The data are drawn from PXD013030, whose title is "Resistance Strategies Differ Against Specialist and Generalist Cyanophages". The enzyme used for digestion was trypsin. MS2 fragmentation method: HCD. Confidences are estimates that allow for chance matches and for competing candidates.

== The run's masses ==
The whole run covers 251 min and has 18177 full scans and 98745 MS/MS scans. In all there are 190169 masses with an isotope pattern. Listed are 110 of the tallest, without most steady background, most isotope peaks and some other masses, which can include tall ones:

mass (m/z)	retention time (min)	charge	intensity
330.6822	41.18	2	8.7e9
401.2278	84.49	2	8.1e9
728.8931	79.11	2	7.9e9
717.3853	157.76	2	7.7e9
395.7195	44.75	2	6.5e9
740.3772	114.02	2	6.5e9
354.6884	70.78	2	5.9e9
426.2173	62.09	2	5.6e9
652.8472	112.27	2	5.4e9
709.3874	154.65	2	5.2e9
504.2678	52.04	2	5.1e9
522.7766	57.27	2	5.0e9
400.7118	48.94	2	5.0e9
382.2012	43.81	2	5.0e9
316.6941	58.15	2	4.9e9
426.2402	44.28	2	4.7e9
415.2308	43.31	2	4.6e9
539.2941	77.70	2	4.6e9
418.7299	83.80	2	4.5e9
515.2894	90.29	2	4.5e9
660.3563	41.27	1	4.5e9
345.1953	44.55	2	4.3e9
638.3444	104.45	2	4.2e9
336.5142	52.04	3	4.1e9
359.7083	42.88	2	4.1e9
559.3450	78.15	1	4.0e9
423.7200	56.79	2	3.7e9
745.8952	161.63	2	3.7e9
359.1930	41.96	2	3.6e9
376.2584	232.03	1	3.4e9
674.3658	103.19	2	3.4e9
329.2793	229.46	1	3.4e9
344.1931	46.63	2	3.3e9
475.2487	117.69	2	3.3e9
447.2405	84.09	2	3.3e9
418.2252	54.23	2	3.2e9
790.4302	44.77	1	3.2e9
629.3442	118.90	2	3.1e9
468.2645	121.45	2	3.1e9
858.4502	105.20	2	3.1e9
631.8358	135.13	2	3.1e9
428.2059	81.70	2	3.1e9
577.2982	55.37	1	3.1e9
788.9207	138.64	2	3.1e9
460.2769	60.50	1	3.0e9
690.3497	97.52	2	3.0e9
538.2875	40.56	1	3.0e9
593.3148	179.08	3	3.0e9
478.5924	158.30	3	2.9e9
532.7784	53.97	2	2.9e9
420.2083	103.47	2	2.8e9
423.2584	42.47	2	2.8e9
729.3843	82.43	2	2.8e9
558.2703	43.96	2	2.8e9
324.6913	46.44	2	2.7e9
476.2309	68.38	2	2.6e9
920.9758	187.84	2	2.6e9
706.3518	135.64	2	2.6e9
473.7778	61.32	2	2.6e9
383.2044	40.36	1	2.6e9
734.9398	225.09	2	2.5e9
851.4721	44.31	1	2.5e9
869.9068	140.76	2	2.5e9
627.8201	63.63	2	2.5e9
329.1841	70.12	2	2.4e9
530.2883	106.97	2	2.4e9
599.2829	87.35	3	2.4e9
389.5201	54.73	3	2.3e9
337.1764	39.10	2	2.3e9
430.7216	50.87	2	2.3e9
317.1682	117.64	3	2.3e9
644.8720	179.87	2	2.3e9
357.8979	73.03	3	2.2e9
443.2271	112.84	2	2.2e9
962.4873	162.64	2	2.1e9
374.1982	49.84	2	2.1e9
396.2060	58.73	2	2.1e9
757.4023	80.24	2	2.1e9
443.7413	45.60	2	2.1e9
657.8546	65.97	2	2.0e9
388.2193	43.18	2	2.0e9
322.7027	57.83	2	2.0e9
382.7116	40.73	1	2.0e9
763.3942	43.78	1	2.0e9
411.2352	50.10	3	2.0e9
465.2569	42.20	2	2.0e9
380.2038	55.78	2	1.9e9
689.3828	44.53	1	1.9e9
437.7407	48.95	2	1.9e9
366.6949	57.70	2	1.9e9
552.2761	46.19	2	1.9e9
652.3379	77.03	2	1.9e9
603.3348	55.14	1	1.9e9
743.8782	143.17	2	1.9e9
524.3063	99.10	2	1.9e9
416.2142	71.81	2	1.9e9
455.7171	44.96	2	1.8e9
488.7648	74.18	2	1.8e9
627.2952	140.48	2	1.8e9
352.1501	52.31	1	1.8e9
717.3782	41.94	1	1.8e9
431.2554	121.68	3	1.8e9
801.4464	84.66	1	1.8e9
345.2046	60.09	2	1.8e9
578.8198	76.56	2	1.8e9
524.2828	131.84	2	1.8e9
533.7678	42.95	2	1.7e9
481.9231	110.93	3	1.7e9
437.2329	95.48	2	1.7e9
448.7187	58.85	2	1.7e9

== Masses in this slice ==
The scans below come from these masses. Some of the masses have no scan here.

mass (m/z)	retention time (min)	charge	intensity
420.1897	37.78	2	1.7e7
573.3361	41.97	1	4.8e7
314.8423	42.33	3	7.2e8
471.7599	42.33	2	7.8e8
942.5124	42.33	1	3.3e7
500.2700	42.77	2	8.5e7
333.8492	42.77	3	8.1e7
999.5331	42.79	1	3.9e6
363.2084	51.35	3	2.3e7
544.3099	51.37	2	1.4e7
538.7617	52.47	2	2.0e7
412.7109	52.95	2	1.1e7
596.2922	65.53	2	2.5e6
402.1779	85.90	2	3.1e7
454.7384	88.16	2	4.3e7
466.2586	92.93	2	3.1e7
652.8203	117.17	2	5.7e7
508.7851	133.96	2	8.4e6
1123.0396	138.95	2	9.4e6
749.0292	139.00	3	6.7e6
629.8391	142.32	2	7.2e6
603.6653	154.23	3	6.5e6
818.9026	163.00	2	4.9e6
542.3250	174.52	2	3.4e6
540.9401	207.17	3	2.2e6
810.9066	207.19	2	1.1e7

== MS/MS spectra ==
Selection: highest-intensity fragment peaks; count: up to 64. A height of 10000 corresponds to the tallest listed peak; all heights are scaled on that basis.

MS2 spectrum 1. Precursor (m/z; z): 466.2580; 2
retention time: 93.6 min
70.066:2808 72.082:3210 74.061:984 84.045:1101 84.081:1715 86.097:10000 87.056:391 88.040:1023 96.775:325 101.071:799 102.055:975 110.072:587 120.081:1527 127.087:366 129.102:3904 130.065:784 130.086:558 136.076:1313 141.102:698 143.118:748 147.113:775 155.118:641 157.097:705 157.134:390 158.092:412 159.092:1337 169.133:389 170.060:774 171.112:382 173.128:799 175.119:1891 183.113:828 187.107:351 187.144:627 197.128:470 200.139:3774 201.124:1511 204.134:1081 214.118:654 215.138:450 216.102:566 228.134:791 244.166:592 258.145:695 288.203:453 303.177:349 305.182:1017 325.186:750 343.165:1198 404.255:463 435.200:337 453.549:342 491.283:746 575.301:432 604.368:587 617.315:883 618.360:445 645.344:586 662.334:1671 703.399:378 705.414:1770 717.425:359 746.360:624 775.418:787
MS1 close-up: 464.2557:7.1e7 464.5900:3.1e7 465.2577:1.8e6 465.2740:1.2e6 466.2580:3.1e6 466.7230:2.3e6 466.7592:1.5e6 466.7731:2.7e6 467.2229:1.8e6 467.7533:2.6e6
Rank 1: GVISLEEGK
Estimated confidence: likely, 80%
Ions assigned: 147.113 y1 +K, 204.134 y2 +G, 575.301 y5 +LEE, 662.334 y6 +S, 775.418 y7 +I, 157.097 b2 +GV, 130.086 y1-NH3, 187.107 y2-NH3, 129.102 a2, 72.082 Imm-V, 84.045 Imm-E-H2O, 84.081 Imm-K-NH3, 86.097 Imm-L/I, 102.055 Imm-E

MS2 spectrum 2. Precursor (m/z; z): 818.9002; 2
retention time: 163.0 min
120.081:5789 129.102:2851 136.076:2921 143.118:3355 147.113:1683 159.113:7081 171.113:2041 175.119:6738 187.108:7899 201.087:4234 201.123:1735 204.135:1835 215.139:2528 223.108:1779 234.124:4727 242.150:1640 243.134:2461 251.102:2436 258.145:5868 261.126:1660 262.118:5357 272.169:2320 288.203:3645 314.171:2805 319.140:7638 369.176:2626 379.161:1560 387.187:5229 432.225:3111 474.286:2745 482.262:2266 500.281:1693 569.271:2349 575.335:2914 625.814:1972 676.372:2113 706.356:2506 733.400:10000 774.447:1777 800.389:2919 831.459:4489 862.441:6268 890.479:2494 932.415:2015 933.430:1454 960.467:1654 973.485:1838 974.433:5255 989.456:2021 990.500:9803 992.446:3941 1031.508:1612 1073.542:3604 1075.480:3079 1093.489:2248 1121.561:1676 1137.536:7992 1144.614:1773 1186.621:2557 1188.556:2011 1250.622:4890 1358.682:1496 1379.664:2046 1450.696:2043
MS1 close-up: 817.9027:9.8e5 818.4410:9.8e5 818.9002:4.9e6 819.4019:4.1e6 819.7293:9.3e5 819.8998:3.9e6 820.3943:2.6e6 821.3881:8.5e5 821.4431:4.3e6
Rank 1: SVAELM[Oxidation]QEGTTWLR
Estimated confidence: confident, 99%
Ions assigned: 175.119 y1 +R, 288.203 y2 +L, 474.286 y3 +W, 575.335 y4 +T, 676.372 y5 +T, 733.400 y6 +G, 862.441 y7 +E, 990.500 y8 +Q, 1137.536 y9 +M[Oxidation], 569.271 y9^2, 1250.622 y10 +L, 625.814 y10^2, 1379.664 y11 +E, 1450.696 y12 +A, 187.108 b2 +SV, 258.145 b3 +A, 387.187 b4 +E, 1073.542 y9-CH4SO, 1186.621 y10-CH4SO, 369.176 b4-H2O, 482.262 b5-H2O, 159.113 a2, 143.118 int. VA-CO, 171.113 int. VA, 201.087 int. AE, 215.139 int. EL-CO, 243.134 int. EL, 261.126 int. LM[Oxidation], 314.171 int. AEL

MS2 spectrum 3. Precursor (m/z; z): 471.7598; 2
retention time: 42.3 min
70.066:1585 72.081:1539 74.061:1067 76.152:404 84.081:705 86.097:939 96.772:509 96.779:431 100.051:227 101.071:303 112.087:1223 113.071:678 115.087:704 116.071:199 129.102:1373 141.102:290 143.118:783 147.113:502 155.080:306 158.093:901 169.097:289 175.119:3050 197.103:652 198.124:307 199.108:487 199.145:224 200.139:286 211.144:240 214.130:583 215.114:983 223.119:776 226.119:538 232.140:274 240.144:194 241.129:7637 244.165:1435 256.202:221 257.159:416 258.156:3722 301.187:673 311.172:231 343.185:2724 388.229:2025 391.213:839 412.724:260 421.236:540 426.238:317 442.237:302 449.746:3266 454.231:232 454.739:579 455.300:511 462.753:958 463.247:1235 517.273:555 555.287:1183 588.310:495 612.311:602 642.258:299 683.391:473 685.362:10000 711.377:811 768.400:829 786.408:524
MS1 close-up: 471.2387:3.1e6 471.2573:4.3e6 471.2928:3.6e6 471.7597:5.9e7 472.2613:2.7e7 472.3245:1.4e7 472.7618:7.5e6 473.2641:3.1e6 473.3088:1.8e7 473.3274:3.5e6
Rank 1: TRPAEGVGR
Estimated confidence: confident, 99%
Ions assigned: 175.119 y1 +R, 232.140 y2 +G, 388.229 y4 +GV, 517.273 y5 +E, 588.310 y6 +A, 685.362 y7 +P, 343.185 y7^2, 421.236 y8^2 +R, 258.156 b2 +TR, 555.287 b5 +PAE, 612.311 b6 +G, 711.377 b7 +V, 768.400 b8 +G, 158.093 y1-NH3, 214.130 y2-H2O, 215.114 y2-NH3, 412.724 y8-NH3^2, 240.144 b2-H2O, 241.129 b2-NH3, 74.061 a1, 462.753 p-H2O^2, 463.247 p-NH3^2, 141.102 int. PA-CO, 169.097 int. PA, 454.231 int. PAEGV, 70.066 Imm-P, 72.081 Imm-V, 112.087 Imm-R-NH3

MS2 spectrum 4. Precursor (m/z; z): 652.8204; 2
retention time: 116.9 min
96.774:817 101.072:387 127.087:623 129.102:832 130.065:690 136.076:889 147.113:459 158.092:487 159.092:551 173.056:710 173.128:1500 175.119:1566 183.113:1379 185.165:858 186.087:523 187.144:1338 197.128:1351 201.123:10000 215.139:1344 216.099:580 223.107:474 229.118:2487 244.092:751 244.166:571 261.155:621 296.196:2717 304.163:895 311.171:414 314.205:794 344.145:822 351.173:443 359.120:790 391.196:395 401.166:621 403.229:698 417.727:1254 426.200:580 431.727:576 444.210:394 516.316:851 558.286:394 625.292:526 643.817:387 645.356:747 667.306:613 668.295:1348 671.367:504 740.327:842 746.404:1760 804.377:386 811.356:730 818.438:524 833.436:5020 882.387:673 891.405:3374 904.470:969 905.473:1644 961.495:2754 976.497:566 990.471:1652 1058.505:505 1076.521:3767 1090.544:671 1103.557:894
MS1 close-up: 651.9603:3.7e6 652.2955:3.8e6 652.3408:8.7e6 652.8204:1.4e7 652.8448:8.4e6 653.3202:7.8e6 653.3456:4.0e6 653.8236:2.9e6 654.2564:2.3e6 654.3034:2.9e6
Rank 1: DLDGASTELVER
Estimated confidence: confident, 99%
Ions assigned: 175.119 y1 +R, 304.163 y2 +E, 403.229 y3 +V, 516.316 y4 +L, 645.356 y5 +E, 746.404 y6 +T, 833.436 y7 +S, 904.470 y8 +A, 961.495 y9 +G, 1076.521 y10 +D, 229.118 b2 +DL, 344.145 b3 +D, 401.166 b4 +G, 158.092 y1-NH3, 1058.505 y10-H2O, 201.123 a2, 643.817 p-H2O^2, 173.056 int. DG, 216.099 int. GAS, 244.092 int. DGA

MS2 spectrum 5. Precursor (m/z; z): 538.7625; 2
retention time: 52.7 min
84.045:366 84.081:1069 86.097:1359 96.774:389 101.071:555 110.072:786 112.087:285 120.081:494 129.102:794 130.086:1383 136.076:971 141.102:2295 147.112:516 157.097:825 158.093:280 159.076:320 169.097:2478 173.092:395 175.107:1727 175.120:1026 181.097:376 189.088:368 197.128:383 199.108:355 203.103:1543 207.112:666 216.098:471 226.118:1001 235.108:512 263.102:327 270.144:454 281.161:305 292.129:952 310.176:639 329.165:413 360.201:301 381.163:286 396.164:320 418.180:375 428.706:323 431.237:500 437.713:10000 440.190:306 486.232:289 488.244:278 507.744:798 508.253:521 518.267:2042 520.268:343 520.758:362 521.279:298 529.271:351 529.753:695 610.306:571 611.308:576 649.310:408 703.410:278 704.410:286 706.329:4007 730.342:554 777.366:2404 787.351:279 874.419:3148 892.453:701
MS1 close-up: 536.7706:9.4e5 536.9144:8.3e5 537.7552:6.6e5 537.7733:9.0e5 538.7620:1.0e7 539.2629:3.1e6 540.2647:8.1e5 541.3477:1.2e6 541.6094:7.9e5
Rank 1: TTPAGMSAANR
Estimated confidence: confident, 99%
Ions assigned: 175.120 y1 +R, 360.201 y3 +AN, 431.237 y4 +A, 518.267 y5 +S, 649.310 y6 +M, 706.329 y7 +G, 777.366 y8 +A, 874.419 y9 +P, 437.713 y9^2, 203.103 b2 +TT, 158.093 y1-NH3, 428.706 y9-H2O^2, 175.107 a2, 529.753 p-H2O^2, 141.102 int. PA-CO, 159.076 int. SA, 169.097 int. PA, 181.097 int. TP-H2O, 199.108 int. TP, 226.118 int. PAG, 270.144 int. TPA, 112.087 Imm-R-NH3

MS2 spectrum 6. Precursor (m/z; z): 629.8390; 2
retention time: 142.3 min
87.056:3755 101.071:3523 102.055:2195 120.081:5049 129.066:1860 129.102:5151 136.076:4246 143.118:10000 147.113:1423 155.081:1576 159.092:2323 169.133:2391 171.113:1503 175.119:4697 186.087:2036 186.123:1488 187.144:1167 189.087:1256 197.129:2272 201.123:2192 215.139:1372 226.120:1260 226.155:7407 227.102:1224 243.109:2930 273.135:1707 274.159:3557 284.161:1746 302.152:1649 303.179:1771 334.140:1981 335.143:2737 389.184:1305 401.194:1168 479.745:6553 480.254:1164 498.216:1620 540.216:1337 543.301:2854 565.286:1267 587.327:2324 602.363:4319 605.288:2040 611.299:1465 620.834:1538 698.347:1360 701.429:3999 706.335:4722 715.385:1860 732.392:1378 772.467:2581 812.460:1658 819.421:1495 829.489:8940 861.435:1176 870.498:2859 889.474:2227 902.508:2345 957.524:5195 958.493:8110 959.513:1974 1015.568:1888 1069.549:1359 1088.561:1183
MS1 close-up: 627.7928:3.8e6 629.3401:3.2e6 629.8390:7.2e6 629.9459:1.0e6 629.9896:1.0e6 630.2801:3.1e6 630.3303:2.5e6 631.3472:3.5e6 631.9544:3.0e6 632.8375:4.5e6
Rank 1: GANWGAVSLVQR picked at isotope +1
Estimated confidence: confident, 99%
Ions assigned: 175.119 y1 +R, 303.179 y2 +Q, 602.363 y5 +SLV, 701.429 y6 +V, 772.467 y7 +A, 829.489 y8 +G, 1015.568 y9 +W, 129.066 b2 +GA, 243.109 b3 +N, 812.460 y8-NH3, 540.216 b6-NH3, 101.071 a2, 87.056 Imm-N, 159.092 Imm-W

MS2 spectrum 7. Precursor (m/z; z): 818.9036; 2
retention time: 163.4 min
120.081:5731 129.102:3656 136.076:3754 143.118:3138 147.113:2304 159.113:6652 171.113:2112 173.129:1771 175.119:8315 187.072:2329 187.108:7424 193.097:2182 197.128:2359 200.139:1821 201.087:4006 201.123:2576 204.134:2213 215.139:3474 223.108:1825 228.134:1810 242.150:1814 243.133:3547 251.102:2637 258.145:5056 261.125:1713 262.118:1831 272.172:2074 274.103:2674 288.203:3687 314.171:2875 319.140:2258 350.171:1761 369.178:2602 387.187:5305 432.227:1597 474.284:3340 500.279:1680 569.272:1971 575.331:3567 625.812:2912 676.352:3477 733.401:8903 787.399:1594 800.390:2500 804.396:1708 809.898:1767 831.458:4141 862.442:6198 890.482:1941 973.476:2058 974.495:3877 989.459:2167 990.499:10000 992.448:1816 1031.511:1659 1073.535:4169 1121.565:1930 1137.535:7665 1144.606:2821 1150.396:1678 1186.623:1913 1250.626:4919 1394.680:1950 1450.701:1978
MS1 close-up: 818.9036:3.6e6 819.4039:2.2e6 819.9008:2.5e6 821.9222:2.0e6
Same precursor as scan 2 and at about the same time. The peaks in common include that scan's y6, y7, y8, y9, y9^2, y10, y10^2 and y12.
Rank 1: SVAELM[Oxidation]QEGTTWLR
Estimated confidence: confident, 99%
Ions assigned: 175.119 y1 +R, 288.203 y2 +L, 474.284 y3 +W, 575.331 y4 +T, 733.401 y6 +GT, 862.442 y7 +E, 990.499 y8 +Q, 1137.535 y9 +M[Oxidation], 569.272 y9^2, 1250.626 y10 +L, 625.812 y10^2, 1450.701 y12 +AE, 187.108 b2 +SV, 258.145 b3 +A, 387.187 b4 +E, 973.476 y8-NH3, 1073.535 y9-CH4SO, 1186.623 y10-CH4SO, 369.178 b4-H2O, 159.113 a2, 809.898 p-H2O^2, 143.118 int. VA-CO, 171.113 int. VA, 187.072 int. EG, 201.087 int. AE, 215.139 int. EL-CO, 243.133 int. EL, 261.125 int. LM[Oxidation], 314.171 int. AEL

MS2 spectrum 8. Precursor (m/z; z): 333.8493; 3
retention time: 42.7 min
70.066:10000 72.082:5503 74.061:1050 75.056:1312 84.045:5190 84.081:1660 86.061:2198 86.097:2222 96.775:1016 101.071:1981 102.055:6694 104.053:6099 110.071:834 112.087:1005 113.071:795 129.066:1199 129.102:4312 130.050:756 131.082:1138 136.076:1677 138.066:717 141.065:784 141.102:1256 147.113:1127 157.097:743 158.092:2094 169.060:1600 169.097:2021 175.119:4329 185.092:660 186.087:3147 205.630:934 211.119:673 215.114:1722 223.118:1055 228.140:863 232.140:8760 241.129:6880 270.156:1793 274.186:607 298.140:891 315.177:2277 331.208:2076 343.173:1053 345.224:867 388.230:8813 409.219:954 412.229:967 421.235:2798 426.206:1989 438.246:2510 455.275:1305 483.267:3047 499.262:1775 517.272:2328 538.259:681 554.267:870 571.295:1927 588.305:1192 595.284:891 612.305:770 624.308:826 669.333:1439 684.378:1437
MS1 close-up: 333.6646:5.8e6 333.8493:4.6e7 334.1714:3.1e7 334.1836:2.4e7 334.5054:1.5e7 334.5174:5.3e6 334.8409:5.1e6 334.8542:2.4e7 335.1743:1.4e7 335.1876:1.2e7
Against scan 3, this peptide measures about 57.02 Da heavier. Shared peaks include that scan's y1, y2, y4, y5, y6 and y8^2. Shifted by that mass: scan 3's b2 to 315.177, b5 to 612.305, b6 to 669.333.
Rank 1: [Carbamidomethyl]-TRPAEGVGR
Estimated confidence: probable, 85%
Ions assigned: 175.119 y1 +R, 232.140 y2 +G, 331.208 y3 +V, 388.230 y4 +G, 517.272 y5 +E, 588.305 y6 +A, 421.235 y8^2 +RP, 315.177 b2 +[Carbamidomethyl]-TR, 158.092 b2^2, 412.229 b3 +P, 483.267 b4 +A, 612.305 b5 +E, 669.333 b6 +G, 215.114 y2-NH3, 499.262 y5-H2O, 595.284 b5-NH3, 131.082 a1, 455.275 a4, 129.102 int. GV-CO, 141.102 int. PA-CO, 157.097 int. GV, 169.097 int. PA, 298.140 int. PAE, 70.066 Imm-P, 72.082 Imm-V, 74.061 Imm-T, 84.045 Imm-E-H2O, 102.055 Imm-E, 112.087 Imm-R-NH3

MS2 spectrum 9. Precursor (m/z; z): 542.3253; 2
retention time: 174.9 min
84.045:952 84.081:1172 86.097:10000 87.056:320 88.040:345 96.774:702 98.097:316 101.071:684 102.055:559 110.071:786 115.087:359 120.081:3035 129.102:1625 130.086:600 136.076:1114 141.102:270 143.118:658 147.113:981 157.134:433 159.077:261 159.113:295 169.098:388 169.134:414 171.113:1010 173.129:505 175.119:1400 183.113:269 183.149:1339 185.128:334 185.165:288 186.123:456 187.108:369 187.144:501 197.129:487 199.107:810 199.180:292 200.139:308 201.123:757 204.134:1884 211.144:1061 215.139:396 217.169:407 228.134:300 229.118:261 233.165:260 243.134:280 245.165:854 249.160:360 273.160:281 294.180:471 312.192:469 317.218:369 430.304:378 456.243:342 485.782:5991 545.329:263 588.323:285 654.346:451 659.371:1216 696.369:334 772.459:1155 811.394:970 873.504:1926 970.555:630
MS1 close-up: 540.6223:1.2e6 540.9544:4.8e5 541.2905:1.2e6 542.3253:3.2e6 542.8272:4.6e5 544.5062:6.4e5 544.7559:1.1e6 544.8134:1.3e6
Rank 1: LPTINDLIGK
Estimated confidence: confident, 99%
Ions assigned: 147.113 y1 +K, 204.134 y2 +G, 317.218 y3 +I, 430.304 y4 +L, 545.329 y5 +D, 659.371 y6 +N, 772.459 y7 +I, 873.504 y8 +T, 970.555 y9 +P, 485.782 y9^2, 211.144 b2 +LP, 312.192 b3 +T, 654.346 b6 +IND, 129.102 y1-H2O, 130.086 y1-NH3, 186.123 y2-H2O, 187.108 y2-NH3, 294.180 b3-H2O, 183.149 a2, 143.118 int. IG-CO, 171.113 int. IG, 187.144 int. TI-CO, 197.129 int. TI-H2O, 199.107 int. PT, 200.139 int. IN-CO, 201.123 int. DL-CO, 215.139 int. TI, 228.134 int. IN, 229.118 int. DL, 456.243 int. INDL, 84.081 Imm-K-NH3, 86.097 Imm-L/I, 87.056 Imm-N, 88.040 Imm-D

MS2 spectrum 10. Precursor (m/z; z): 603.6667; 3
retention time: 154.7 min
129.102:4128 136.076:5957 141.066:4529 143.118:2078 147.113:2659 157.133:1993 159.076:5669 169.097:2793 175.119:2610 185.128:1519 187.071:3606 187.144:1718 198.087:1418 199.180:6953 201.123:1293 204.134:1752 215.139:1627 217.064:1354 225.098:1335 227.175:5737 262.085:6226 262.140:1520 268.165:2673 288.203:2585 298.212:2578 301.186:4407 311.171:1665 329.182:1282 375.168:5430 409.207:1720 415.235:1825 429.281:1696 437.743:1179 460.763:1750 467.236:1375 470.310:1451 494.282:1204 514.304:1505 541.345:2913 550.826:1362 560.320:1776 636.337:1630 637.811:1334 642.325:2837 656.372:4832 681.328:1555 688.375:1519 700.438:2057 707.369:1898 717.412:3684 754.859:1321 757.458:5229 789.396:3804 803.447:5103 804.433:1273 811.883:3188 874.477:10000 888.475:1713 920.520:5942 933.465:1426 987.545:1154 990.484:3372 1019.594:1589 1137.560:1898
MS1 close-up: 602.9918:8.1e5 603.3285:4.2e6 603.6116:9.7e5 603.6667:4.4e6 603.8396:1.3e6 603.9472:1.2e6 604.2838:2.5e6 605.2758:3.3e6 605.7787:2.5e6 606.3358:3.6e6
Rank 1: M[Oxidation]NIPAVFVYGGTIKPGK picked at isotope +1
Estimated confidence: confident, 99%
Ions assigned: 147.113 y1 +K, 204.134 y2 +G, 301.186 y3 +P, 429.281 y4 +K, 700.438 y7 +GTI, 757.458 y8 +G, 920.520 y9 +Y, 460.763 y9^2, 1019.594 y10 +V, 717.412 y14^2, 262.085 b2 +M[Oxidation]N, 375.168 b3 +I, 642.325 b6 +PAV, 789.396 b7 +F, 129.102 y1-H2O, 198.087 b2-CH4SO, 311.171 b3-CH4SO, 268.165 int. PAV, 329.182 int. GGTI, 415.235 int. PAVF, 514.304 int. PAVFV, 136.076 Imm-Y

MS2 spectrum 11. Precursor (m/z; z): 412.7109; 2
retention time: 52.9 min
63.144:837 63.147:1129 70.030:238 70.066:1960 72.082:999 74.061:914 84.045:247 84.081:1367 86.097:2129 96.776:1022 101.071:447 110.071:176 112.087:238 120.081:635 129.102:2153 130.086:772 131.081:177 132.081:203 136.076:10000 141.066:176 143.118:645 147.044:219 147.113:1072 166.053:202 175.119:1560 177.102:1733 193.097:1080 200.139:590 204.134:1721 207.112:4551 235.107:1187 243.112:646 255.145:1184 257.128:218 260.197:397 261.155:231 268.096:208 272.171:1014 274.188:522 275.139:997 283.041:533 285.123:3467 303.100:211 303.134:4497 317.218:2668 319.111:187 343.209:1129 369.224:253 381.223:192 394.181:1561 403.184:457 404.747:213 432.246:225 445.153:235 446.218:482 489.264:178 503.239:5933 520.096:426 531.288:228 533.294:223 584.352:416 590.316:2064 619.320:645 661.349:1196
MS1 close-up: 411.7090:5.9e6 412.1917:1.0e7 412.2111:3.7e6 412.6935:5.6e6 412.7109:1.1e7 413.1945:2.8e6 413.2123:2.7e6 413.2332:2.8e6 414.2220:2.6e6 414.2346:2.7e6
Rank 1: YAGTD[Carbamidomethyl]IK
Estimated confidence: likely, 65%
Ions assigned: 147.113 y1 +K, 260.197 y2 +I, 432.246 y3 +D[Carbamidomethyl], 533.294 y4 +T, 590.316 y5 +G, 661.349 y6 +A, 235.107 b2 +YA, 129.102 y1-H2O, 130.086 y1-NH3, 207.112 a2, 74.061 Imm-T, 84.081 Imm-K-NH3, 86.097 Imm-L/I, 136.076 Imm-Y

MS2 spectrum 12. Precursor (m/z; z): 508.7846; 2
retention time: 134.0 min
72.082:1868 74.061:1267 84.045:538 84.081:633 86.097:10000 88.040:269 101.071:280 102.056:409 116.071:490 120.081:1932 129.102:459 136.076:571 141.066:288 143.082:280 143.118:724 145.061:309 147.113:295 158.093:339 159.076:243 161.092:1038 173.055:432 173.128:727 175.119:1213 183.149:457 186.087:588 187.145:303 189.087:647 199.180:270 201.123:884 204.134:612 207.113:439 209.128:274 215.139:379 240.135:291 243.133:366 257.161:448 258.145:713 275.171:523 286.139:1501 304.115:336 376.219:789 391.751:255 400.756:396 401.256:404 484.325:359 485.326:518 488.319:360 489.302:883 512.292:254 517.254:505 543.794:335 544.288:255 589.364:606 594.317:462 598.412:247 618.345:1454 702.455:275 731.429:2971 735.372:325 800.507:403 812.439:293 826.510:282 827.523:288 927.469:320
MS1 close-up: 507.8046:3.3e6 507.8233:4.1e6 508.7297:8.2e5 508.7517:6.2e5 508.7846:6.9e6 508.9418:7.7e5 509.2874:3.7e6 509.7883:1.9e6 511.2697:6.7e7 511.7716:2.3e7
Rank 1: DGILEITAGK
Estimated confidence: confident, 99%
Ions assigned: 147.113 y1 +K, 204.134 y2 +G, 275.171 y3 +A, 376.219 y4 +T, 489.302 y5 +I, 618.345 y6 +E, 731.429 y7 +L, 173.055 b2 +DG, 286.139 b3 +I, 129.102 y1-H2O, 257.161 y3-H2O, 826.510 y8-H2O, 88.040 a1, 145.061 a2, 258.145 a3, 187.145 int. IT-CO, 215.139 int. IT, 243.133 int. LE, 74.061 Imm-T, 84.045 Imm-E-H2O, 84.081 Imm-K-NH3, 86.097 Imm-L/I, 102.056 Imm-E

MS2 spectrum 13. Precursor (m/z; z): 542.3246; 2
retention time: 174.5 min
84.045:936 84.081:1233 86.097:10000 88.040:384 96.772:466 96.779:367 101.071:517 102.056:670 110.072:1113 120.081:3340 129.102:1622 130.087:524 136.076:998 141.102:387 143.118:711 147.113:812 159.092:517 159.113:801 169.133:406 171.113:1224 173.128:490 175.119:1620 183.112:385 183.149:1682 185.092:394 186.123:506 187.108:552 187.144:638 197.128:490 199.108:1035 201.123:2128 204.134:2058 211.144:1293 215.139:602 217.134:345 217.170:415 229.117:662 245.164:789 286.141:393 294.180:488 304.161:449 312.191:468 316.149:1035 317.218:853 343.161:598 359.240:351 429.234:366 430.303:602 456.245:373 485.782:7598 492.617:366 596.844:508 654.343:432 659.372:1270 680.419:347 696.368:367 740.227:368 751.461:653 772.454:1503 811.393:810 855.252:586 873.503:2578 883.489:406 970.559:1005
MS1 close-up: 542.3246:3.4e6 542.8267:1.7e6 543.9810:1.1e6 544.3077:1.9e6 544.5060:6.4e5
The same precursor as scan 9 and at about the same time. Recurring here: that scan's y2, y3, y4, y6, y7, y8, y9 and y9^2.
Rank 1: LPTINDLIGK
Estimated confidence: confident, 99%
Ions assigned: 147.113 y1 +K, 204.134 y2 +G, 317.218 y3 +I, 430.303 y4 +L, 659.372 y6 +ND, 772.454 y7 +I, 873.503 y8 +T, 970.559 y9 +P, 485.782 y9^2, 211.144 b2 +LP, 312.191 b3 +T, 654.343 b6 +IND, 129.102 y1-H2O, 130.087 y1-NH3, 186.123 y2-H2O, 187.108 y2-NH3, 294.180 b3-H2O, 183.149 a2, 143.118 int. IG-CO, 171.113 int. IG, 187.144 int. TI-CO, 197.128 int. TI-H2O, 199.108 int. PT, 201.123 int. DL-CO, 215.139 int. TI, 229.117 int. DL, 343.161 int. IND, 456.245 int. INDL, 84.081 Imm-K-NH3, 86.097 Imm-L/I, 88.040 Imm-D

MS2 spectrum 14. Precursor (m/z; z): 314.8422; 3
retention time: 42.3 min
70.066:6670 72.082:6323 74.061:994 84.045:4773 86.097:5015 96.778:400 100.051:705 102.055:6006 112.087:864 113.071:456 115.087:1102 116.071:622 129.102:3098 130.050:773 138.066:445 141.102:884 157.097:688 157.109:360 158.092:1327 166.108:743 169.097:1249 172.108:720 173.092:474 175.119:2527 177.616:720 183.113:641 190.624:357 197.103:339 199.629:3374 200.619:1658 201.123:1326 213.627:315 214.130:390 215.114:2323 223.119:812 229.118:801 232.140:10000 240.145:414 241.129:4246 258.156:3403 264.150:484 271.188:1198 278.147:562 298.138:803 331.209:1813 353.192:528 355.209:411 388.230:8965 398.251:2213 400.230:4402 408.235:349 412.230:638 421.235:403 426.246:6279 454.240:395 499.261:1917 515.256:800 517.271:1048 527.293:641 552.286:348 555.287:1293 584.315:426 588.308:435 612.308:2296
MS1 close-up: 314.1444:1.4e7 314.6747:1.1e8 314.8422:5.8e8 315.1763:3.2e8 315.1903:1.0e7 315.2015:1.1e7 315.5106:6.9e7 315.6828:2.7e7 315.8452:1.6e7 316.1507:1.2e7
The same neutral mass as scan 3, at another charge and at about the same time. The peaks in common include that scan's b5, b6, y1, y2, y4, y5, y6 and y8^2.
Rank 1: TRPAEGVGR
Estimated confidence: confident, 99%
Ions assigned: 175.119 y1 +R, 232.140 y2 +G, 331.209 y3 +V, 166.108 y3^2, 388.230 y4 +G, 517.271 y5 +E, 588.308 y6 +A, 421.235 y8^2 +RP, 258.156 b2 +TR, 355.209 b3 +P, 426.246 b4 +A, 213.627 b4^2, 555.287 b5 +E, 278.147 b5^2, 612.308 b6 +G, 157.109 y1-H2O, 158.092 y1-NH3, 214.130 y2-H2O, 215.114 y2-NH3, 499.261 y5-H2O, 412.230 y8-H2O^2, 240.145 b2-H2O, 241.129 b2-NH3, 408.235 b4-H2O, 74.061 a1, 398.251 a4, 527.293 a5, 584.315 a6, 129.102 int. GV-CO, 141.102 int. PA-CO, 157.097 int. GV, 169.097 int. PA, 298.138 int. PAE, 454.240 int. RPAE, 70.066 Imm-P, 72.082 Imm-V, 84.045 Imm-E-H2O, 102.055 Imm-E, 112.087 Imm-R-NH3

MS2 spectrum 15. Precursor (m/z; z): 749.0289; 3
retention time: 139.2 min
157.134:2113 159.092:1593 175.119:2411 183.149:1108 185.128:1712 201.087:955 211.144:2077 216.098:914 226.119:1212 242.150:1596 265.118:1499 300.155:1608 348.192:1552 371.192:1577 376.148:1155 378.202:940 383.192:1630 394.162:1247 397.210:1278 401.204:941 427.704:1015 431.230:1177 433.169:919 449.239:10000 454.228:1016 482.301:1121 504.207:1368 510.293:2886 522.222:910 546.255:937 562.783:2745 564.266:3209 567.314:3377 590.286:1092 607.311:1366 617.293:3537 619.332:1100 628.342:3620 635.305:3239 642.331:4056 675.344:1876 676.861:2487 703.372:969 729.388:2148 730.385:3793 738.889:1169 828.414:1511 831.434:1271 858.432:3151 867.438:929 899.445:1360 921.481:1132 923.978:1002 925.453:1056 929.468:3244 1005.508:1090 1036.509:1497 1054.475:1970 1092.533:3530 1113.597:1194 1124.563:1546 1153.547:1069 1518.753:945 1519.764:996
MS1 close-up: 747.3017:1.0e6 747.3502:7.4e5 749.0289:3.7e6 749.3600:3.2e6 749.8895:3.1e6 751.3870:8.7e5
Rank 1: LQESPNNAAEVYAETPQLDR
Estimated confidence: confident, 99%
Ions assigned: 175.119 y1 +R, 628.342 y5, 729.388 y6 +T, 858.432 y7 +E, 929.468 y8 +A, 1092.533 y9 +Y, 242.150 b2 +LQ, 371.192 b3 +E, 1054.475 b10, 1153.547 b11 +V, 300.155 int. AEV, 454.228 int. PQLD

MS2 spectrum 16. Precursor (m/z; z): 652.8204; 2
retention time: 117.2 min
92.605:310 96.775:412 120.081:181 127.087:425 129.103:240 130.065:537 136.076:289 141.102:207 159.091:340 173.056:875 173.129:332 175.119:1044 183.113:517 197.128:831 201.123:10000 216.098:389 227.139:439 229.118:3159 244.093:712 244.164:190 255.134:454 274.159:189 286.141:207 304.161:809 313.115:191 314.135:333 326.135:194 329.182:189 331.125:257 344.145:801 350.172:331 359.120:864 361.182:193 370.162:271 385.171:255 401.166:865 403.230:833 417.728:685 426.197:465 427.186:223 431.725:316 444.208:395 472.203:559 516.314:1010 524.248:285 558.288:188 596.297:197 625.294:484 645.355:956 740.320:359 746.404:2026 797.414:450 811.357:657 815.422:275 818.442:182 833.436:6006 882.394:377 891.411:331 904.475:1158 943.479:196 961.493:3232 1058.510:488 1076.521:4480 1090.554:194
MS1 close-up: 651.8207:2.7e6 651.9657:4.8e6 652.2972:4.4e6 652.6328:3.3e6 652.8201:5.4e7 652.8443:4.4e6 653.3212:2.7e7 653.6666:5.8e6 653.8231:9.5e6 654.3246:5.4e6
Same precursor as scan 4 and at about the same time. Shared peaks include that scan's y3, y4, y5, y6, y7, y8, y9 and y10.
Rank 1: DLDGASTELVER
Estimated confidence: confident, 99%
Ions assigned: 175.119 y1 +R, 304.161 y2 +E, 403.230 y3 +V, 516.314 y4 +L, 645.355 y5 +E, 746.404 y6 +T, 833.436 y7 +S, 904.475 y8 +A, 961.493 y9 +G, 1076.521 y10 +D, 229.118 b2 +DL, 344.145 b3 +D, 401.166 b4 +G, 472.203 b5 +A, 815.422 y7-H2O, 943.479 y9-H2O, 1058.510 y10-H2O, 326.135 b3-H2O, 201.123 a2, 444.208 a5, 173.056 int. DG, 216.098 int. GAS, 244.093 int. DGA, 286.141 int. LDG, 331.125 int. DGAS

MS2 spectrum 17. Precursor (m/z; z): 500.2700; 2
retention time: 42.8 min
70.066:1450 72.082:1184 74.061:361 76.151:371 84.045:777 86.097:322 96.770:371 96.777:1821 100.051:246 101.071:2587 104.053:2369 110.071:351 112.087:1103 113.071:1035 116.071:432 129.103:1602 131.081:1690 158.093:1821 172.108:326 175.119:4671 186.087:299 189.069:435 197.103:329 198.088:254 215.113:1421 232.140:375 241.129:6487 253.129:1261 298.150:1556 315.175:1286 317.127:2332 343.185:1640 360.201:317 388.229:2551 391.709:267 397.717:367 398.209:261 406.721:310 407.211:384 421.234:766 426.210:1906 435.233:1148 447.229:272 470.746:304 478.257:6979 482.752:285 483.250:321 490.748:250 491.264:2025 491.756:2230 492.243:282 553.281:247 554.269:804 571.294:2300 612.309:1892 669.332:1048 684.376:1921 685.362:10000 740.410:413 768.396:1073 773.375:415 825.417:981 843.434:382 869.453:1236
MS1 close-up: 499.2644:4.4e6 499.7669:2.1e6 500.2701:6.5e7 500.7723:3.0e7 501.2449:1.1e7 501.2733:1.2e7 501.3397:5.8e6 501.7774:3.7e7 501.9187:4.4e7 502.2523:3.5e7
The same neutral mass as scan 8, at another charge and at about the same time. The peaks in common include scan 8's b2, b5, b6, y1, y2, y4 and y8^2.
Rank 1: [Carbamidomethyl]-TRPAEGVGR
Estimated confidence: probable, 85%
Ions assigned: 175.119 y1 +R, 232.140 y2 +G, 388.229 y4 +GV, 685.362 y7 +PAE, 343.185 y7^2, 421.234 y8^2 +R, 315.175 b2 +[Carbamidomethyl]-TR, 612.309 b5 +PAE, 669.332 b6 +G, 768.396 b7 +V, 825.417 b8 +G, 158.093 y1-NH3, 215.113 y2-NH3, 298.150 b2-NH3, 131.081 a1, 491.264 p-H2O^2, 491.756 p-NH3^2, 70.066 Imm-P, 72.082 Imm-V, 74.061 Imm-T, 84.045 Imm-E-H2O, 112.087 Imm-R-NH3

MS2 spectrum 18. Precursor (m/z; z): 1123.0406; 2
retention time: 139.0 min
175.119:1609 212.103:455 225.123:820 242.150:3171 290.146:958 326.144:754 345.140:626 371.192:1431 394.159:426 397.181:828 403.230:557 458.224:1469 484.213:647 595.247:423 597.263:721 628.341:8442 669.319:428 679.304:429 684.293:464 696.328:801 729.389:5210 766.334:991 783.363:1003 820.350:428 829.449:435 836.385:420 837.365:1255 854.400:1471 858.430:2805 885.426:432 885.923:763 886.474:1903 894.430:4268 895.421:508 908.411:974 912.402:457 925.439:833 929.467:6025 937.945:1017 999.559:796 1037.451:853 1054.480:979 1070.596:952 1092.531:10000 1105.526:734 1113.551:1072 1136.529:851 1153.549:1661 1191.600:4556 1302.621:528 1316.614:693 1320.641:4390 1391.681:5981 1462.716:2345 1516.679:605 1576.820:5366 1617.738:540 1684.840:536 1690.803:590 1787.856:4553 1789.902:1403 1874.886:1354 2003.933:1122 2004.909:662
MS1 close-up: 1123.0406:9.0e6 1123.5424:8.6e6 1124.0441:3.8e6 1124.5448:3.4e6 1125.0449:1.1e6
Same neutral mass as scan 15, in a different charge state and at about the same time. Recurring here: scan 15's b10, b11, y1, y5, y6, y7, y8 and y9.
Rank 1: LQESPNNAAEVYAETPQLDR
Estimated confidence: confident, 99%
Ions assigned: 175.119 y1 +R, 290.146 y2 +D, 403.230 y3 +L, 628.341 y5 +PQ, 729.389 y6 +T, 858.430 y7 +E, 929.467 y8 +A, 1092.531 y9 +Y, 1191.600 y10 +V, 1320.641 y11 +E, 1391.681 y12 +A, 1462.716 y13 +A, 1690.803 y15 +NN, 1787.856 y16 +P, 894.430 y16^2, 1874.886 y17 +S, 937.945 y17^2, 2003.933 y18 +E, 242.150 b2 +LQ, 371.192 b3 +E, 458.224 b4 +S, 669.319 b6 +PN, 783.363 b7 +N, 854.400 b8 +A, 925.439 b9 +A, 1054.480 b10 +E, 1153.549 b11 +V, 1316.614 b12 +Y, 1516.679 b14 +AE, 1617.738 b15 +T, 1302.621 y11-H2O, 885.426 y16-H2O^2, 885.923 y16-NH3^2, 225.123 b2-NH3, 766.334 b7-NH3, 836.385 b8-H2O, 837.365 b8-NH3, 908.411 b9-NH3, 1037.451 b10-NH3, 1136.529 b11-NH3, 212.103 int. PN, 326.144 int. PNN, 345.140 int. QES, 397.181 int. PNNA, 597.263 int. PNNAAE

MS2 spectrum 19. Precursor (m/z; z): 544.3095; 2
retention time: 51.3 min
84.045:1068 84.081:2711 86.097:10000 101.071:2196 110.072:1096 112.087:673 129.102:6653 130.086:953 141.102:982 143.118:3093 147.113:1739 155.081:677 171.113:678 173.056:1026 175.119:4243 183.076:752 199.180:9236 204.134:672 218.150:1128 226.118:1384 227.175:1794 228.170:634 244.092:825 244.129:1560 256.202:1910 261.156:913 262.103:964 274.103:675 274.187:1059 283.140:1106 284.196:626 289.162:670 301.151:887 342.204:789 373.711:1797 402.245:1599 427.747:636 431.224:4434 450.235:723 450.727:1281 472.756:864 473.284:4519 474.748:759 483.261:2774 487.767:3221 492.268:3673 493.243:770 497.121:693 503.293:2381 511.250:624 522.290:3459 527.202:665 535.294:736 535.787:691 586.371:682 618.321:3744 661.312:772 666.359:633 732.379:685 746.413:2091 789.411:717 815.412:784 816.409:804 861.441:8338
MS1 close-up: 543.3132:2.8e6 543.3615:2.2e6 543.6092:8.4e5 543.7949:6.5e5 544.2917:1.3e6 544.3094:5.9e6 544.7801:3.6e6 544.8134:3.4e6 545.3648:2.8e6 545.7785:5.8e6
Rank 1: LIDKDTQVR
Estimated confidence: confident, 99%
Ions assigned: 175.119 y1 +R, 274.187 y2 +V, 402.245 y3 +Q, 503.293 y4 +T, 618.321 y5 +D, 746.413 y6 +K, 373.711 y6^2, 861.441 y7 +D, 431.224 y7^2, 487.767 y8^2 +I, 227.175 b2 +LI, 342.204 b3 +D, 301.151 y5-NH3^2, 199.180 a2, 244.129 int. DK, 84.045 Imm-Q-NH3, 84.081 Imm-K-NH3, 86.097 Imm-L/I, 101.071 Imm-Q, 112.087 Imm-R-NH3

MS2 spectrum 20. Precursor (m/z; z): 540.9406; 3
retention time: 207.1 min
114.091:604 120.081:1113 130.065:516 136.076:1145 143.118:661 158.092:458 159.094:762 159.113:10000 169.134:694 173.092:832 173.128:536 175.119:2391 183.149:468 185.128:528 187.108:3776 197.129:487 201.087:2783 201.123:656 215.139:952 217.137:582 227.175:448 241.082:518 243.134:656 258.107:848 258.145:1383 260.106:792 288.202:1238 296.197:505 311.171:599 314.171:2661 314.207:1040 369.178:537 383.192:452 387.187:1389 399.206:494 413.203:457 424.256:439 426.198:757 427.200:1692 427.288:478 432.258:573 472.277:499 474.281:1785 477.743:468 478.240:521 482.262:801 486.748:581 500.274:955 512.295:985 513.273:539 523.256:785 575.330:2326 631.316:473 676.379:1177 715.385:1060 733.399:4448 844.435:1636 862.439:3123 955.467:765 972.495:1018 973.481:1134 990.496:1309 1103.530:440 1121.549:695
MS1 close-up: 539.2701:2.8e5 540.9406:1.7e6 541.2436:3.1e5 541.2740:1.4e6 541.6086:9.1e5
Against scan 2, this peptide measures about 15.99 Da lighter. Recurring here: scan 2's y1, y2, y3, y4, y5, y6, y7 and y8. Moved by the same mass: scan 2's y9 to 1121.549.
Rank 1: SVAELMQEGTTWLR
Estimated confidence: confident, 99%
Ions assigned: 175.119 y1 +R, 288.202 y2 +L, 474.281 y3 +W, 575.330 y4 +T, 676.379 y5 +T, 733.399 y6 +G, 862.439 y7 +E, 990.496 y8 +Q, 1121.549 y9 +M, 187.108 b2 +SV, 258.145 b3 +A, 387.187 b4 +E, 500.274 b5 +L, 631.316 b6 +M, 158.092 y1-NH3, 715.385 y6-H2O, 844.435 y7-H2O, 972.495 y8-H2O, 973.481 y8-NH3, 486.748 y8-H2O^2, 1103.530 y9-H2O, 369.178 b4-H2O, 482.262 b5-H2O, 159.113 a2, 472.277 a5, 173.092 int. AE-CO, 201.087 int. AE, 215.139 int. EL-CO, 243.134 int. EL, 258.107 int. QE, 260.106 int. MQ, 314.171 int. AEL, 159.094 Imm-W

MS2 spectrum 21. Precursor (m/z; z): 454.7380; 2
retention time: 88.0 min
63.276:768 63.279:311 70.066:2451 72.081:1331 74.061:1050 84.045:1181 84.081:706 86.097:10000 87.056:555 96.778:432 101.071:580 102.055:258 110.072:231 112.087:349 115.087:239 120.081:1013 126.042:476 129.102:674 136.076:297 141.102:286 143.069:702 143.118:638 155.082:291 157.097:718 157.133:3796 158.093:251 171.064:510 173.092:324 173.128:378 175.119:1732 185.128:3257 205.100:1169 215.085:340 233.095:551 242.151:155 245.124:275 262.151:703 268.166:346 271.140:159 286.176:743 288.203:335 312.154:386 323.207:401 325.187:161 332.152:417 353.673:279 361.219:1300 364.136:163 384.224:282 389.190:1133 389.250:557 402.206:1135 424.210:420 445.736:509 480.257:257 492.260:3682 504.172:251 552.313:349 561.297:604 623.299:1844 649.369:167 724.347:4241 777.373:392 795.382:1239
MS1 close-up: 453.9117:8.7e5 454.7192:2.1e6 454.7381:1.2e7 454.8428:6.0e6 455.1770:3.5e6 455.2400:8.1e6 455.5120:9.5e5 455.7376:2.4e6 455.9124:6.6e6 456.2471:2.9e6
Rank 1: LATMMVSR
Estimated confidence: confident, 99%
Ions assigned: 175.119 y1 +R, 262.151 y2 +S, 361.219 y3 +V, 492.260 y4 +M, 623.299 y5 +M, 312.154 y5^2, 724.347 y6 +T, 795.382 y7 +A, 185.128 b2 +LA, 286.176 b3 +T, 158.093 y1-NH3, 245.124 y2-NH3, 353.673 y6-H2O^2, 777.373 y7-H2O, 389.190 y7-H2O^2, 268.166 b3-H2O, 157.133 a2, 445.736 p-H2O^2, 155.082 int. AT-H2O, 173.092 int. AT, 205.100 int. TM-CO, 215.085 int. TM-H2O, 233.095 int. TM, 364.136 int. TMM, 72.081 Imm-V, 74.061 Imm-T, 86.097 Imm-L/I, 112.087 Imm-R-NH3

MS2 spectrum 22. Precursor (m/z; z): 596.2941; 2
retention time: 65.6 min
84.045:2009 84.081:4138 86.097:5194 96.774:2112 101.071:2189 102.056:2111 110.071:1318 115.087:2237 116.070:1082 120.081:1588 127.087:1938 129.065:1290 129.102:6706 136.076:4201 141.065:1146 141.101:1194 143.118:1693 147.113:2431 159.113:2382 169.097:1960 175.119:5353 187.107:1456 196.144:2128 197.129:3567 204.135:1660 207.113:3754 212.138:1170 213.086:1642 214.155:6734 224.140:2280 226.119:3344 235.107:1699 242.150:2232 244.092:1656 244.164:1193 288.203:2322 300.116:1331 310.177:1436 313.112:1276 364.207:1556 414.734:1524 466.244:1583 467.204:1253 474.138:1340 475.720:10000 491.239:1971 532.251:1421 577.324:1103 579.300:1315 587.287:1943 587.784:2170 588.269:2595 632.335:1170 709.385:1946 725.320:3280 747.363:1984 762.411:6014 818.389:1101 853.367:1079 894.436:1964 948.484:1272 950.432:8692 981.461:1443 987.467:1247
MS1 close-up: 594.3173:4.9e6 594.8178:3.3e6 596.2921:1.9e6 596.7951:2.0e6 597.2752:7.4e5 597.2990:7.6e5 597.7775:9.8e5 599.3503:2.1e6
Rank 1: QLPQGSDYQR
Estimated confidence: confident, 98%
Ions assigned: 175.119 y1 +R, 466.244 y3 +YQ, 725.320 y6 +GSD, 950.432 y8 +PQ, 475.720 y8^2, 242.150 b2 +QL, 467.204 y8-NH3^2, 224.140 b2-H2O, 101.071 a1, 214.155 a2, 587.287 p-H2O^2, 84.045 Imm-Q-NH3, 86.097 Imm-L/I, 136.076 Imm-Y, 587.784 p-H2O^2 13C

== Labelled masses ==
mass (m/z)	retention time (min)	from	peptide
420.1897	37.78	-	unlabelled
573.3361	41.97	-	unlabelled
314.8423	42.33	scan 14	TRPAEGVGR
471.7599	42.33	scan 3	TRPAEGVGR
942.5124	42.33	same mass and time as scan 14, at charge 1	TRPAEGVGR
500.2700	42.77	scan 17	[Carbamidomethyl]-TRPAEGVGR
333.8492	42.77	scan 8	[Carbamidomethyl]-TRPAEGVGR
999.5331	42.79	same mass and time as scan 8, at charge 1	[Carbamidomethyl]-TRPAEGVGR
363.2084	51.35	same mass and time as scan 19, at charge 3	LIDKDTQVR
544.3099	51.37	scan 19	LIDKDTQVR
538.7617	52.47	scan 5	TTPAGMSAANR
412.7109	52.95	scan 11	YAGTD[Carbamidomethyl]IK (uncertain)
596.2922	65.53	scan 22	QLPQGSDYQR
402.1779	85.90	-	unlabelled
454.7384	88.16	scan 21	LATMMVSR
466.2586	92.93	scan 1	GVISLEEGK (uncertain)
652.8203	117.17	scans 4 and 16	DLDGASTELVER
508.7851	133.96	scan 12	DGILEITAGK
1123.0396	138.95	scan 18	LQESPNNAAEVYAETPQLDR
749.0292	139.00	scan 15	LQESPNNAAEVYAETPQLDR
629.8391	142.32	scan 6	GANWGAVSLVQR picked at isotope +1
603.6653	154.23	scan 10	M[Oxidation]NIPAVFVYGGTIKPGK picked at isotope +1
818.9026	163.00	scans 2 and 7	SVAELM[Oxidation]QEGTTWLR
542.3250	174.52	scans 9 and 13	LPTINDLIGK
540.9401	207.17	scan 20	SVAELMQEGTTWLR
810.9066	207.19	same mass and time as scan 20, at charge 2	SVAELMQEGTTWLR